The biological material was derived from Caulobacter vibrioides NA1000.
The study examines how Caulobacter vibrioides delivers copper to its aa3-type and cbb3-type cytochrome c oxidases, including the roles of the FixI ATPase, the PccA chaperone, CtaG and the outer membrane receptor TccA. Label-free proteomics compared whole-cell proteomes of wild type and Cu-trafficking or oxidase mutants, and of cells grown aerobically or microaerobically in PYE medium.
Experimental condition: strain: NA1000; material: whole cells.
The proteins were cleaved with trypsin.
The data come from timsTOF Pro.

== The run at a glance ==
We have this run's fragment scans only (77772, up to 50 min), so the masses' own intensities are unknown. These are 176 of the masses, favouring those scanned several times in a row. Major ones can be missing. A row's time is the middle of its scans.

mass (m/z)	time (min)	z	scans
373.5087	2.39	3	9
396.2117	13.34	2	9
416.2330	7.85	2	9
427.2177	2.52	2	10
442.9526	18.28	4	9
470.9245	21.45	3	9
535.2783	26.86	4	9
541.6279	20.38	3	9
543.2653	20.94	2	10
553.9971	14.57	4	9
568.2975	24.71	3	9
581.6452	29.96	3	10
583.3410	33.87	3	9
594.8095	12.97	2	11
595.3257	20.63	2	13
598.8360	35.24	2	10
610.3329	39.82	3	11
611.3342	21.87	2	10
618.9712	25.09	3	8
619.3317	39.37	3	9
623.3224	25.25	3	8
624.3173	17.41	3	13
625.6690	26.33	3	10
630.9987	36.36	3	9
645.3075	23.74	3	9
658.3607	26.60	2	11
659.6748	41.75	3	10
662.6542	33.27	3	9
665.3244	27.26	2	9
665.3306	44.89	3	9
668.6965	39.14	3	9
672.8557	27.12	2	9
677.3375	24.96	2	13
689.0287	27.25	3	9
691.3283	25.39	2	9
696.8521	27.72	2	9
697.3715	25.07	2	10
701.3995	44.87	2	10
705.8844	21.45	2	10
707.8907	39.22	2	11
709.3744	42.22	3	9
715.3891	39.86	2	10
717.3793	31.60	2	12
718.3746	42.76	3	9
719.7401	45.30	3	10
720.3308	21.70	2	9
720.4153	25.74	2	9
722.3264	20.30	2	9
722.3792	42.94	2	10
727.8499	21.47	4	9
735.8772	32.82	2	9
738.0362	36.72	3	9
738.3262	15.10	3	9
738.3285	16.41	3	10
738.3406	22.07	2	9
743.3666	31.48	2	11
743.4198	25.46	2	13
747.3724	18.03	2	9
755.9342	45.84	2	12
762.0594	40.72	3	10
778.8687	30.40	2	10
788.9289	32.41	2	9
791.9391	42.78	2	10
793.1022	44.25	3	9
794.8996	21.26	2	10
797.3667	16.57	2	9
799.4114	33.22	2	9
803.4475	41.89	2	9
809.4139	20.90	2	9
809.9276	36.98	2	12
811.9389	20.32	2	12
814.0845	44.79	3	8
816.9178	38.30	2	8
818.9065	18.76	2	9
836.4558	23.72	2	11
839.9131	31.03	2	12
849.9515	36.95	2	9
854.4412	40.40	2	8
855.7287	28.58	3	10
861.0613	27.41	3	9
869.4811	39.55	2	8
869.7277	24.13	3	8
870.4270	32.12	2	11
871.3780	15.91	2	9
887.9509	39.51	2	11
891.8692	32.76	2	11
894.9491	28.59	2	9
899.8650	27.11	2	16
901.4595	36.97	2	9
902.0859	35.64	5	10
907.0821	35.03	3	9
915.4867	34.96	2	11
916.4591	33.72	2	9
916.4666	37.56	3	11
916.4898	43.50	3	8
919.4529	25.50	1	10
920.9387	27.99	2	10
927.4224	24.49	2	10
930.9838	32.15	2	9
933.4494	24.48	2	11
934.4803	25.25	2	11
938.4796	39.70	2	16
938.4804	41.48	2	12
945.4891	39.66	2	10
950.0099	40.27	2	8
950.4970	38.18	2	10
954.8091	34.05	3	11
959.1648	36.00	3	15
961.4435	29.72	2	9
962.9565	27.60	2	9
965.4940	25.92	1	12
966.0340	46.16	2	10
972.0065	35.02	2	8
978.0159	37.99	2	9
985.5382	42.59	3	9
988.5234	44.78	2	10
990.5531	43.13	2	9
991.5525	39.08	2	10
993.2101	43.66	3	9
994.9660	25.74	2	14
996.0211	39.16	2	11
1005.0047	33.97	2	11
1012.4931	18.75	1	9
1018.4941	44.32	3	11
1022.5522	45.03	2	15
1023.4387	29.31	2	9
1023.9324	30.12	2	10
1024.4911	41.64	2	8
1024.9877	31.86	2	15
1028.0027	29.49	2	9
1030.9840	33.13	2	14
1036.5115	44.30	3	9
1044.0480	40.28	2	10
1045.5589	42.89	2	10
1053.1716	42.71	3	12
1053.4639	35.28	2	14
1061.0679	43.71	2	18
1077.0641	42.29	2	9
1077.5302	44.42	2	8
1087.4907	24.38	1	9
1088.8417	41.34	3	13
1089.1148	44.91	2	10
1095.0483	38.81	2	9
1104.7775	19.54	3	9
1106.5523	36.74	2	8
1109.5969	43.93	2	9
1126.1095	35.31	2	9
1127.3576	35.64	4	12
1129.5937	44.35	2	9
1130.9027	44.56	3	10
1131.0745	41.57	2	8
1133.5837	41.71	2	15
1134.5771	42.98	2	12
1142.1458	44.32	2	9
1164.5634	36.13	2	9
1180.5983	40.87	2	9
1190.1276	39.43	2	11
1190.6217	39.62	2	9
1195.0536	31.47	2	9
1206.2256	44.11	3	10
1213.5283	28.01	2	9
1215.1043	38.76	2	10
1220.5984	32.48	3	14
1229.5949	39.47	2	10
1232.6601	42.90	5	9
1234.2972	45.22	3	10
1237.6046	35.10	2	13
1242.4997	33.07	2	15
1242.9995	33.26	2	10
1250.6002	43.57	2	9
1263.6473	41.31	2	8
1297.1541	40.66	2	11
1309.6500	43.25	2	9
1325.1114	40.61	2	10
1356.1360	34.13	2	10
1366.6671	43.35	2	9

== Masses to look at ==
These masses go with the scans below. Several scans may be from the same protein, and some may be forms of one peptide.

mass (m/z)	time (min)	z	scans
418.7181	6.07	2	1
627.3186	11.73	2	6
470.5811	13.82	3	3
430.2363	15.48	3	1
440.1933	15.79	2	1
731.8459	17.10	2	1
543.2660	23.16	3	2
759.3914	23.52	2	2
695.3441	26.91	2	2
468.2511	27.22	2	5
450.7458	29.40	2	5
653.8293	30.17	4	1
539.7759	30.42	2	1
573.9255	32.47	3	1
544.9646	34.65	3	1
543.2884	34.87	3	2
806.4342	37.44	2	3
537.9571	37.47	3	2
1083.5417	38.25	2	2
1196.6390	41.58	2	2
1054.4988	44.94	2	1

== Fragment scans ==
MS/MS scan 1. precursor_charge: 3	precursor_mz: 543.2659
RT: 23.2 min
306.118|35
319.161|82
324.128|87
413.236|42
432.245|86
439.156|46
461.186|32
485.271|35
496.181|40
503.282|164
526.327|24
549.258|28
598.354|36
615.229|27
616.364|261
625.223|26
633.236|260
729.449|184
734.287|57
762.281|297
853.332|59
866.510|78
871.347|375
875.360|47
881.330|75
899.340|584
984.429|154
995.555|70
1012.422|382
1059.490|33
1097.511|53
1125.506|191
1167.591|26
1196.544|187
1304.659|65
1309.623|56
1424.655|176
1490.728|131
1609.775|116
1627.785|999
Fragment matches: 319.161 y3, 432.245 y4, 503.282 y5, 616.364 y6, 729.449 y7, 866.510 y8, 995.555 y9, 1167.591 y11, 1304.659 y12, 1490.728 y14, 324.128 b3, 461.186 b4, 633.236 b6, 762.281 b7, 899.340 b8, 1012.422 b9, 1125.506 b10, 1196.544 b11, 1309.623 b12, 1424.655 b13, 485.271 y5-18, 598.354 y6-18, 306.118 b3-18, 615.229 b6-18, 881.330 b8-18, 734.287 a7, 871.347 a8, 984.429 a9, 1097.511 a10, 1627.785 precursor, 413.236 int. IALD, 439.156 int. EHGD
Proposed peptides: {"HGEHGDEHLIALDGK": "confident, 99%"}

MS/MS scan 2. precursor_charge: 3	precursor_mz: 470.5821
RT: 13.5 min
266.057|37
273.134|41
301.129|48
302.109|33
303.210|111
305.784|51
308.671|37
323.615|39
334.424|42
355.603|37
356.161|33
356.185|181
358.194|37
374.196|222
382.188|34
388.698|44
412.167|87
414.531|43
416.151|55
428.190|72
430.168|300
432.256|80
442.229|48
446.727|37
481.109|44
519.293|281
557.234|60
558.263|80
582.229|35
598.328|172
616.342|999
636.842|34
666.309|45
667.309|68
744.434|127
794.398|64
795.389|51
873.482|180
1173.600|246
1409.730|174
Fragment matches: 303.210 y2, 432.256 y3, 519.293 y4, 616.342 y5, 308.671 y5^2, 744.434 y6, 873.482 y7, 1173.600 y9, 636.842 y10^2, 374.196 b3, 666.309 b5, 794.398 b6, 598.328 y5-18, 356.185 b3-18, 388.698 b6-18^2, 1409.730 precursor, 273.134 int. HY-28, 301.129 int. HY, 442.229 int. EKPS
Proposed peptides: {"HVHYEKPSEKR": "confident, 99%"}

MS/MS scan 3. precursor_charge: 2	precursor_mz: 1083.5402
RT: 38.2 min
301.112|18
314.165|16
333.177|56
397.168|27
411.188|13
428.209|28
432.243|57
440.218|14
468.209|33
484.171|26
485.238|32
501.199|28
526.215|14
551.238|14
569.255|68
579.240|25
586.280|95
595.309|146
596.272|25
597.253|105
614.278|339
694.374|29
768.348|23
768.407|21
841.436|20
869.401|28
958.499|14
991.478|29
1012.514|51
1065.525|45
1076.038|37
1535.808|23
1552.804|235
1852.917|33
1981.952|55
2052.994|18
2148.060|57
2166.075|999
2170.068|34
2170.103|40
Fragment matches: 333.177 y3, 432.243 y4, 595.309 y5, 694.374 y6, 841.436 y7, 1012.514 y9, 1552.804 y15, 1852.917 y18, 1981.952 y19, 991.478 y19^2, 2052.994 y20, 428.209 b4, 485.238 b5, 614.278 b6, 768.348 b8, 869.401 b9, 411.188 b4-17, 468.209 b5-17, 596.272 b6-18, 597.253 b6-17, 1065.525 b11-18, 586.280 a6, 2166.075 precursor, 301.112 int. ENG
Proposed peptides: {"LAENGEPGTTIAGNFVYVDAK": "confident, 99%"}

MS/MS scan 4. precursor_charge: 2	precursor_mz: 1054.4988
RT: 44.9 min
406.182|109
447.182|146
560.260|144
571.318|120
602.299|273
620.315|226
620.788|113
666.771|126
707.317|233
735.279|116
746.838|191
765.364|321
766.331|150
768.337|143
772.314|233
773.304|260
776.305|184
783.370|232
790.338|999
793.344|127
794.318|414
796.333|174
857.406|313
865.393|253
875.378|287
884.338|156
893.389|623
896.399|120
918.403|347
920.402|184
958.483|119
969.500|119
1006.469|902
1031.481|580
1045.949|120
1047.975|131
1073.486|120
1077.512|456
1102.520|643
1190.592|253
Fragment matches: 447.182 y4, 790.338 y7, 918.403 y8, 1031.481 y9, 1102.520 y10, 794.318 b7, 893.389 b8, 1006.469 b9, 1077.512 b10, 1190.592 b11, 773.304 y7-17, 776.305 b7-18, 875.378 b8-18, 865.393 a8
Proposed peptides: {"ADEYSDLVIALQPVM(+15.99)NQAD": "fairly confident, 90%"}

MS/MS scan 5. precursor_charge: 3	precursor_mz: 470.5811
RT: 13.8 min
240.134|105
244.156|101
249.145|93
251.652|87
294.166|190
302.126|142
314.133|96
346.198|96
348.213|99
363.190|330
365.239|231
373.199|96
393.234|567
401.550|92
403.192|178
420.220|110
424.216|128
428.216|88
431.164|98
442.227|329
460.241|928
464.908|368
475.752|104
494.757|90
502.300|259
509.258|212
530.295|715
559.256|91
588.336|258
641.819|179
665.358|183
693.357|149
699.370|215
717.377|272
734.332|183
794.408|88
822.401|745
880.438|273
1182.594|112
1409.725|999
Fragment matches: 363.190 y3, 460.241 y4, 588.336 y5, 717.377 y6, 880.438 y7, 509.258 y8^2, 294.166 b2, 393.234 b3, 530.295 b4, 693.357 b5, 822.401 b6, 475.752 b7^2, 442.227 y4-18, 699.370 y6-18, 403.192 b6-17^2, 365.239 a3, 502.300 a4, 794.408 a6, 464.908 precursor-17^3, 1409.725 precursor, 314.133 int. PSE
Proposed peptides: {"RHVHYEKPSEK": "confident, 99%"}

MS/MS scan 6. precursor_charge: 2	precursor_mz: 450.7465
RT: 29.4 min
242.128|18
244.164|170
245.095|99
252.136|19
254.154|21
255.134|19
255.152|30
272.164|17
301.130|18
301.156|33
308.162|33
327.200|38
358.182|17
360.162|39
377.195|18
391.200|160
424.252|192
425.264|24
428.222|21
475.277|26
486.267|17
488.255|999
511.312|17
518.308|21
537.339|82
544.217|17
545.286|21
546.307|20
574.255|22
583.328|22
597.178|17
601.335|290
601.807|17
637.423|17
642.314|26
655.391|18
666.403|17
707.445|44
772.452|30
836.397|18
Fragment matches: 244.164 y2, 391.200 y3, 488.255 y4, 601.335 y5, 327.200 y3-64, 424.252 y4-64, 537.339 y5-64, 707.445 y7-64, 272.164 a3, 245.095 int. PM(+15.99), 358.182 int. LPM(+15.99)
Proposed peptides: {"EGLLPM(+15.99)PK": "confident, 99%"}

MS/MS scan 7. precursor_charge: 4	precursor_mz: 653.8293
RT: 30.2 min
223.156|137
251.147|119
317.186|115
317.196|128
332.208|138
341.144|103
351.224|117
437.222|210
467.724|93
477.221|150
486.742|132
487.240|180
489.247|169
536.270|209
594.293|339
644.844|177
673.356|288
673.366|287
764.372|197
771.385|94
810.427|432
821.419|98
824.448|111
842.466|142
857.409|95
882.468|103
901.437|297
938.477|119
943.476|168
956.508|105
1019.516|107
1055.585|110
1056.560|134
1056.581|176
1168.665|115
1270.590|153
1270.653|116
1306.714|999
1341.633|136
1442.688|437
Fragment matches: 317.196 y3, 489.247 y5, 673.366 y7, 810.427 y8, 938.477 y10, 1270.590 y13, 1341.633 y14, 1442.688 y15, 771.385 y16^2, 764.372 b7, 901.437 b8, 486.742 b9^2, 536.270 b10^2, 857.409 b17-18^2
Proposed peptides: {"YGFKGPNHAVVTAC(+57.02)ATGAHAIGDAAR": "fairly confident, 90%"}
Probably mixed in: HLVDEPQNLIK (2+), giving 594.293 b5, 956.508 y8, 1055.585 y9, 1168.665 y10

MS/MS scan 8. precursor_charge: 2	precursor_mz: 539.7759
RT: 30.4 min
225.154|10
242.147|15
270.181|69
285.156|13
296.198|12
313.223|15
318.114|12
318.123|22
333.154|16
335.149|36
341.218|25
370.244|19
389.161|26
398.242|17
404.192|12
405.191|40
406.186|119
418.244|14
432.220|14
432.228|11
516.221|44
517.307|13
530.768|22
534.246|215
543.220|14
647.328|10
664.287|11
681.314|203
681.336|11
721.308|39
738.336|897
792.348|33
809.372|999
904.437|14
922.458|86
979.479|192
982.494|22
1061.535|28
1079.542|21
Fragment matches: 335.149 y2, 406.186 y3, 534.246 y4, 681.314 y5, 738.336 y6, 809.372 y7, 405.191 y7^2, 922.458 y8, 979.479 y9, 270.181 b3, 341.218 b4, 398.242 b5, 904.437 b9, 318.123 y2-17, 389.161 y3-17, 664.287 y5-17, 721.308 y6-17, 792.348 y7-17, 313.223 a4, 370.244 a5, 530.768 precursor-18^2, 333.154 int. GFQ, 404.192 int. AGFQ
Proposed peptides: {"VGIAGFQAC(+57.02)R": "confident, 99%"}

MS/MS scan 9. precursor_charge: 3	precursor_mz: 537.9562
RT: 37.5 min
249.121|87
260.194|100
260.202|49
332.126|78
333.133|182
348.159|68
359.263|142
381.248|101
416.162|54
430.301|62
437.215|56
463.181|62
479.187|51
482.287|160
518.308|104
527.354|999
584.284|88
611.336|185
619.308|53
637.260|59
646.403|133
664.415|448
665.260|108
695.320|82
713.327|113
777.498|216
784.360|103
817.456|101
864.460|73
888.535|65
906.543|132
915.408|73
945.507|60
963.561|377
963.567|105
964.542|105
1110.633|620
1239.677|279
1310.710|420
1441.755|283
Fragment matches: 260.194 y2, 359.263 y3, 430.301 y4, 527.354 y5, 664.415 y6, 777.498 y7, 906.543 y8, 963.561 y9, 482.287 y9^2, 1110.633 y10, 1239.677 y11, 1310.710 y12, 1441.755 y13, 888.535 y8-18, 611.336 y11-18^2, 332.126 int. MAE, 381.248 int. PAVL, 437.215 int. GEIH, 463.181 int. EFGE
Proposed peptides: {"AVMAEFGEIHPAVLK": "confident, 99%"}

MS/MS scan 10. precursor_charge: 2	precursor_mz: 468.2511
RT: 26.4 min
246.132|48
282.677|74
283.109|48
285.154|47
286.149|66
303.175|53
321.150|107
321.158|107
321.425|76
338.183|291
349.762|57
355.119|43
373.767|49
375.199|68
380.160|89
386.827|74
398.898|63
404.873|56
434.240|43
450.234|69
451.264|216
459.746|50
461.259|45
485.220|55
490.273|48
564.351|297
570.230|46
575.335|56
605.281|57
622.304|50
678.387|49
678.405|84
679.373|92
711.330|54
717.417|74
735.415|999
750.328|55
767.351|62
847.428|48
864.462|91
Fragment matches: no assignments
Proposed peptides: unknown

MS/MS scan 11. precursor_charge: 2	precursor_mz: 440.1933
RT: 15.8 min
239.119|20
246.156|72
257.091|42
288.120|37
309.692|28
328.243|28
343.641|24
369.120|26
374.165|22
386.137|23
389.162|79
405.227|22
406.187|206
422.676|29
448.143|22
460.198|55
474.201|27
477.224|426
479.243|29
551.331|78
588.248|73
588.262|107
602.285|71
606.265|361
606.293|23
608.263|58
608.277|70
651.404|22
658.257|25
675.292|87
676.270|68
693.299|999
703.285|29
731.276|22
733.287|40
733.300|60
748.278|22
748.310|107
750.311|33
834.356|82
Fragment matches: 246.156 y2, 406.187 y3, 477.224 y4, 239.119 y4^2, 606.265 y5, 693.299 y6, 474.201 b4, 389.162 y3-17, 460.198 y4-17, 588.262 y5-18, 675.292 y6-18, 676.270 y6-17, 288.120 int. SEA
Proposed peptides: {"WSEAC(+57.02)AR": "confident, 99%"}

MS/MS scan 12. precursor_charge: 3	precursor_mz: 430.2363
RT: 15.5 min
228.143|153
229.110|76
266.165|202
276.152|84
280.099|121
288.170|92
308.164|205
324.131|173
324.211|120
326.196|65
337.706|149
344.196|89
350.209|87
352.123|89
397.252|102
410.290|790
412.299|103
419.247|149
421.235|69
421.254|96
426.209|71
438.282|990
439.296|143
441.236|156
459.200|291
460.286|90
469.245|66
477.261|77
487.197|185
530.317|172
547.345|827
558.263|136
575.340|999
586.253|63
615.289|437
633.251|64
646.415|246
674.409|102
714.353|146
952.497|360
Fragment matches: no assignments
Proposed peptides: no peptide assigned

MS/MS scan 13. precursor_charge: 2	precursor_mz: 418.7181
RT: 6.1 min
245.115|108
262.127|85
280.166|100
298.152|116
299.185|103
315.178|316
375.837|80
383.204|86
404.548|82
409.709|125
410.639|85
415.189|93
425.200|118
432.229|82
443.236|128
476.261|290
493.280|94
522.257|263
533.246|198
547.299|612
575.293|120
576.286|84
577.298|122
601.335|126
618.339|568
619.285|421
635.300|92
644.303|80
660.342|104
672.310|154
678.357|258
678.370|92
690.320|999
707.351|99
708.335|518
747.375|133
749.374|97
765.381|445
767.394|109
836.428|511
Fragment matches: 425.200 y3, 522.257 y4, 678.357 y5, 765.381 y6, 383.204 y6^2, 315.178 b3, 575.293 b5, 690.320 b6, 245.115 y2-17, 660.342 y5-18, 747.375 y6-18, 298.152 b3-17, 672.310 b6-18, 547.299 a5, 409.709 precursor-18^2, 836.428 precursor
Proposed peptides: {"ASRPYDK": "confident, 99%"}

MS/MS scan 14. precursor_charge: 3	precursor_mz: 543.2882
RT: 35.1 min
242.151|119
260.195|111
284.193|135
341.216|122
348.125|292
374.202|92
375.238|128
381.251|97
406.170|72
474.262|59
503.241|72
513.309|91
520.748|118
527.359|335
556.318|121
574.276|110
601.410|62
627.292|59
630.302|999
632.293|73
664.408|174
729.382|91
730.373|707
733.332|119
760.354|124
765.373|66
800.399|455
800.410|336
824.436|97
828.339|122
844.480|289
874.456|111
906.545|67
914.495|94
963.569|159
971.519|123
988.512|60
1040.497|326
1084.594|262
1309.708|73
Compared with scan 9, this peptide measures about 16.00 Da heavier. Shared peaks include that scan's y2, y5, y8 and y9.
Fragment matches: 260.195 y2, 527.359 y5, 906.545 y8, 963.569 y9, 729.382 y13^2
Proposed peptides: {"AVM(+15.99)AEFGEIHPAVLK": "fairly confident, 90%"}

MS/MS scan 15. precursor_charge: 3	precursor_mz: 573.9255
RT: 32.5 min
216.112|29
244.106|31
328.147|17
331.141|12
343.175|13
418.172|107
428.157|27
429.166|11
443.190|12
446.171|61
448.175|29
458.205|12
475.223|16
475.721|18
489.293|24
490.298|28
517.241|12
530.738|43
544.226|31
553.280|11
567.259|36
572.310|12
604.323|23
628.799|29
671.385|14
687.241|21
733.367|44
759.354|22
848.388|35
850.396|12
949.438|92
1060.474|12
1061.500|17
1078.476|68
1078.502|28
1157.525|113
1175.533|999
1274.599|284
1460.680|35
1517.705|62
Fragment matches: 489.293 y3, 604.323 y4, 733.367 y5, 848.388 y6, 949.438 y7, 475.223 y7^2, 1078.476 y8, 1175.533 y9, 1274.599 y10, 1460.680 y11, 1517.705 y12, 759.354 y12^2, 446.171 b4, 1060.474 y8-18, 530.738 y8-18^2, 1157.525 y9-18, 628.799 y10-18^2, 428.157 b4-18, 418.172 a4, 216.112 int. GW-28, 244.106 int. GW, 331.141 int. SGW, 343.175 int. GWV, 475.721 y7^2 M+1
Proposed peptides: {"DSGWVPETDEDKWR": "confident, 99%"}

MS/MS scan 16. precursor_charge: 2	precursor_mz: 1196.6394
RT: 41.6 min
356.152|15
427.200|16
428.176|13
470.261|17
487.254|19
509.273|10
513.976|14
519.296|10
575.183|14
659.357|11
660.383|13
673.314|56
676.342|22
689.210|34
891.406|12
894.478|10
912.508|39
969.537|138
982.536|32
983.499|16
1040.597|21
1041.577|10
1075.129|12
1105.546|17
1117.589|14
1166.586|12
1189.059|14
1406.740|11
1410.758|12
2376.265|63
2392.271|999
Fragment matches: 912.508 y9, 969.537 y10, 1410.758 y15, 1117.589 y23^2, 487.254 b5, 673.314 b7, 982.536 b10, 1406.740 b15-17, 2392.271 precursor
Proposed peptides: {"ASLSQADPVLGEALAGPGVQVAVDK": "fairly confident, 90%"}

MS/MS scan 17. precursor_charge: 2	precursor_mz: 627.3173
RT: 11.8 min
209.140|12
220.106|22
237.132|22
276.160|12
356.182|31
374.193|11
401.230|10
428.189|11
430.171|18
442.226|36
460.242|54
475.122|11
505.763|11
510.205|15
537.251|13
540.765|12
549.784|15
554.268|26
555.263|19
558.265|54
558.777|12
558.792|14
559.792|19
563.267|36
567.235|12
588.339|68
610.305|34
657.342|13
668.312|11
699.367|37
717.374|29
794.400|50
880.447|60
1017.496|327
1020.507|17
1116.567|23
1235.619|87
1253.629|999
Relative to scan 5, this peptide measures about 156.10 Da lighter. Shared peaks include scan 5's y4, y5, y6 and y7. Moved by the same mass: that scan's b3 to 237.132 (b2 here), b4 to 374.193 (b3 here), b5 to 537.251 (b4 here).
Fragment matches: 276.160 y2, 460.242 y4, 588.339 y5, 717.374 y6, 880.447 y7, 1017.496 y8, 1116.567 y9, 558.792 y9^2, 237.132 b2, 374.193 b3, 537.251 b4, 794.400 b6, 554.268 b9^2, 442.226 y4-18, 699.367 y6-18, 549.784 y9-18^2, 356.182 b3-18, 209.140 a2, 1253.629 precursor, 430.171 int. HYE
Proposed peptides: {"HVHYEKPSEK": "confident, 99%"}

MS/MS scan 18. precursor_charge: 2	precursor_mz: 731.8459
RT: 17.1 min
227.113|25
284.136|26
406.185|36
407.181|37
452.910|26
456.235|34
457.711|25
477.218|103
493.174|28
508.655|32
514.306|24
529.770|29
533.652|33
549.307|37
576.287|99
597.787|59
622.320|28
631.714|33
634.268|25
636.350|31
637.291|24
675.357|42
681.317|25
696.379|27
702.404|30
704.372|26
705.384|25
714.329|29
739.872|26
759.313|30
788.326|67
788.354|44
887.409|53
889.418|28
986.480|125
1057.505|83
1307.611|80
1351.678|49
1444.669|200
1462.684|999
Fragment matches: 227.113 y2, 284.136 y3, 788.326 y8, 887.409 y9, 986.480 y10, 1057.505 y11, 597.787 y12^2, 406.185 b4, 477.218 b5, 576.287 b6, 675.357 b7, 1307.611 b14, 1462.684 precursor
Proposed peptides: {"GPNHAVVTAC(+57.02)ATGAH": "confident, 99%"}

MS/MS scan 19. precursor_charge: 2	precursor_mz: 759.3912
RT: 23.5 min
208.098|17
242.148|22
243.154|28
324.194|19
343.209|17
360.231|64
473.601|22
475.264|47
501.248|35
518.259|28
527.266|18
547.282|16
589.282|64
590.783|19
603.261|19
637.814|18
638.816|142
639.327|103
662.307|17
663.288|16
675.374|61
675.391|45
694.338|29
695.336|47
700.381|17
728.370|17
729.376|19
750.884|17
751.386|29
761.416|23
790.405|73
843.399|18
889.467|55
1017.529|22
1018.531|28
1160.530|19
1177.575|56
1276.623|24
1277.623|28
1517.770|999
Fragment matches: 360.231 y3, 475.264 y4, 675.374 y6, 790.405 y7, 889.467 y8, 1017.529 y9, 1177.575 y10, 589.282 y10^2, 1276.623 y11, 638.816 y11^2, 242.148 b2, 501.248 b4, 728.370 b6, 843.399 b7, 343.209 y3-17, 1160.530 y10-17, 694.338 y12-17^2, 324.194 b3-17, 700.381 a6, 750.884 precursor-17^2, 1517.770 precursor, 751.386 precursor-17^2 M+1, 1018.531 y9 M+1, 1277.623 y11 M+1
Proposed peptides: {"LQVC(+57.02)QVDTVDGRK": "confident, 99%"}

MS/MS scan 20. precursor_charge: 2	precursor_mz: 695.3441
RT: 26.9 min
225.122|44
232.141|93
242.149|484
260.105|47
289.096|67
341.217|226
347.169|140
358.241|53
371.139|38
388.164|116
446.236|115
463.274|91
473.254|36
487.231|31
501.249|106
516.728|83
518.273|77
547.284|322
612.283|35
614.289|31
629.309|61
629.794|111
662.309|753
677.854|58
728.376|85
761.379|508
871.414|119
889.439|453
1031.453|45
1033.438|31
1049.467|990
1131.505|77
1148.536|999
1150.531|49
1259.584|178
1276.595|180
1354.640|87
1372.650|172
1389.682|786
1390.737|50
Against scan 19, this peptide measures about 128.09 Da lighter. Shared peaks include that scan's b2, b4 and b6. Shifted by that mass: that scan's y3 to 232.141 (y2 here), y4 to 347.169 (y3 here), y6 to 547.284 (y5 here), y7 to 662.309 (y6 here), y8 to 761.379 (y7 here).
Fragment matches: 232.141 y2, 347.169 y3, 446.236 y4, 547.284 y5, 662.309 y6, 761.379 y7, 889.439 y8, 1049.467 y9, 1148.536 y10, 1276.595 y11, 242.149 b2, 341.217 b3, 501.249 b4, 629.309 b5, 728.376 b6, 1031.453 y9-18, 516.728 y9-17^2, 1131.505 y10-17, 629.794 y11-18^2, 225.122 b2-17, 612.283 b5-17, 473.254 a4, 1389.682 precursor, 260.105 int. VC(+57.02), 289.096 int. C(+57.02)Q, 388.164 int. QVC(+57.02), 487.231 int. VC(+57.02)QV
Proposed peptides: {"LQVC(+57.02)QVDTVDGR": "confident, 99%"}

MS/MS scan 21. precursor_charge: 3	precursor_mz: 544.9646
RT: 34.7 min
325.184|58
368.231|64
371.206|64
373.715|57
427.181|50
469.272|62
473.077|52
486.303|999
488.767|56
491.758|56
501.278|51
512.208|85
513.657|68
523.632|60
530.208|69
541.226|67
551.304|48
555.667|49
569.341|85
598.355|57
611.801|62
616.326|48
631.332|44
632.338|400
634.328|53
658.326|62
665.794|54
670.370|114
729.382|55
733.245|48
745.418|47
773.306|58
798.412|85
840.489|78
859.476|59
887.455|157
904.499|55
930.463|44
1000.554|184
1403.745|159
Fragment matches: 486.303 y4, 373.715 y6^2, 904.499 y8, 501.278 y9^2, 1403.745 y13, 632.338 b6, 729.382 b7, 887.455 b9, 1000.554 b10, 469.272 y4-17, 569.341 y5-64, 840.489 y8-64, 798.412 b8-18, 670.370 b13-18^2, 523.632 precursor-64^3
Proposed peptides: {"TKPAFSPSALM(+15.99)PLTR": "fairly confident, 90%"}

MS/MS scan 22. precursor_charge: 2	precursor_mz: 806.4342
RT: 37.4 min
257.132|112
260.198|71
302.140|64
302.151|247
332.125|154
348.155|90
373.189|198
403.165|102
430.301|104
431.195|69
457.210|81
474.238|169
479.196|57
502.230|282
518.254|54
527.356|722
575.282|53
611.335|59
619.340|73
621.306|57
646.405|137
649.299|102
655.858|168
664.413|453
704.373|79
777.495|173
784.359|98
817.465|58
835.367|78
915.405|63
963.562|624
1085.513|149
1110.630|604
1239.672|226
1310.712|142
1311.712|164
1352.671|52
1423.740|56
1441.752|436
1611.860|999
Same neutral mass as scan 9, at another charge and at about the same time. The peaks in common include scan 9's y5, y6, y7, y9, y10, y11, y12 and y13.
Fragment matches: 260.198 y2, 430.301 y4, 527.356 y5, 664.413 y6, 777.495 y7, 963.562 y9, 1110.630 y10, 1239.672 y11, 1310.712 y12, 655.858 y12^2, 1441.752 y13, 302.151 b3, 373.189 b4, 502.230 b5, 649.299 b6, 835.367 b8, 1085.513 b10, 1352.671 b13, 611.335 y11-18^2, 1423.740 y13-18, 474.238 a5, 621.306 a6, 1611.860 precursor, 332.125 int. MAE, 348.155 int. AEF, 431.195 int. VMAE, 479.196 int. MAEF, 1311.712 y12 M+1
Proposed peptides: {"AVMAEFGEIHPAVLK": "confident, 99%"}

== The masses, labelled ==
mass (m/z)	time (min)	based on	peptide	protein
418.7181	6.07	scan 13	ASRPYDK	3-oxoacyl-[acyl-carrier-protein] synthase 2 (A0A0H3CA77)
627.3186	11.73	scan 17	HVHYEKPSEK	rpsU
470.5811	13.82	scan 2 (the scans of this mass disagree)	HVHYEKPSEKR	rpsU
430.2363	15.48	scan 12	unassigned	-
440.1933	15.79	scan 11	WSEAC(+57.02)AR	Uncharacterized protein (A0A0H3C6S9)
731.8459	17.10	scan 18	GPNHAVVTAC(+57.02)ATGAH	3-oxoacyl-[acyl-carrier-protein] synthase 2 (A0A0H3CA77)
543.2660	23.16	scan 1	HGEHGDEHLIALDGK	pheT
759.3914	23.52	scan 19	LQVC(+57.02)QVDTVDGRK	pheT
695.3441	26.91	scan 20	LQVC(+57.02)QVDTVDGR	pheT
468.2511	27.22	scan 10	unassigned	-
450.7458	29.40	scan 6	EGLLPM(+15.99)PK	rpsU
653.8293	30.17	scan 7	YGFKGPNHAVVTAC(+57.02)ATGAHAIGDAAR	3-oxoacyl-[acyl-carrier-protein] synthase 2 (A0A0H3CA77)
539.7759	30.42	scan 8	VGIAGFQAC(+57.02)R	3-oxoacyl-[acyl-carrier-protein] synthase 2 (A0A0H3CA77)
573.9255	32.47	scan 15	DSGWVPETDEDKWR	3-oxoacyl-[acyl-carrier-protein] synthase 2 (A0A0H3CA77)
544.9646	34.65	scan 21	TKPAFSPSALM(+15.99)PLTR	pheT
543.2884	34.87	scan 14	AVM(+15.99)AEFGEIHPAVLK	pheT
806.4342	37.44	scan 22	AVMAEFGEIHPAVLK	pheT
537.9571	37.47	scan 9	AVMAEFGEIHPAVLK	pheT
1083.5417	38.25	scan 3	LAENGEPGTTIAGNFVYVDAK	Uncharacterized protein (A0A0H3C6S9)
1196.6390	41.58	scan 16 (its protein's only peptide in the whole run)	ASLSQADPVLGEALAGPGVQVAVDK	moaD (rests on one peptide)
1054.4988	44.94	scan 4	ADEYSDLVIALQPVM(+15.99)NQAD	Uncharacterized protein (A0A0H3C6S9)

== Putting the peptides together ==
- Scans 1, 9, 14, 19, 20, 21 and 22: 5 peptides of Phenylalanine--tRNA ligase beta subunit (pheT, Q9A9E5). These scans cover residues 62-74, 281-295, 657-671 and 699-713 of its 799 residues.
- Scans 2, 5, 6 and 17: 4 peptides of Small ribosomal subunit protein bS21 (rpsU, Q9A3A7). These scans cover residues 43-54 and 76-83 of its 87 residues.
- Scans 3, 4 and 11: 3 peptides of Uncharacterized protein (CCNA_01505, A0A0H3C6S9). These scans cover residues 19-39, 58-64 and 82-100 of its 100 residues.
- Scans 7, 8, 13, 15 and 18: 5 peptides of 3-oxoacyl-[acyl-carrier-protein] synthase 2 (CCNA_01750, A0A0H3CA77). These scans cover residues 100-113, 164-189, 211-220 and 233-239 of its 426 residues.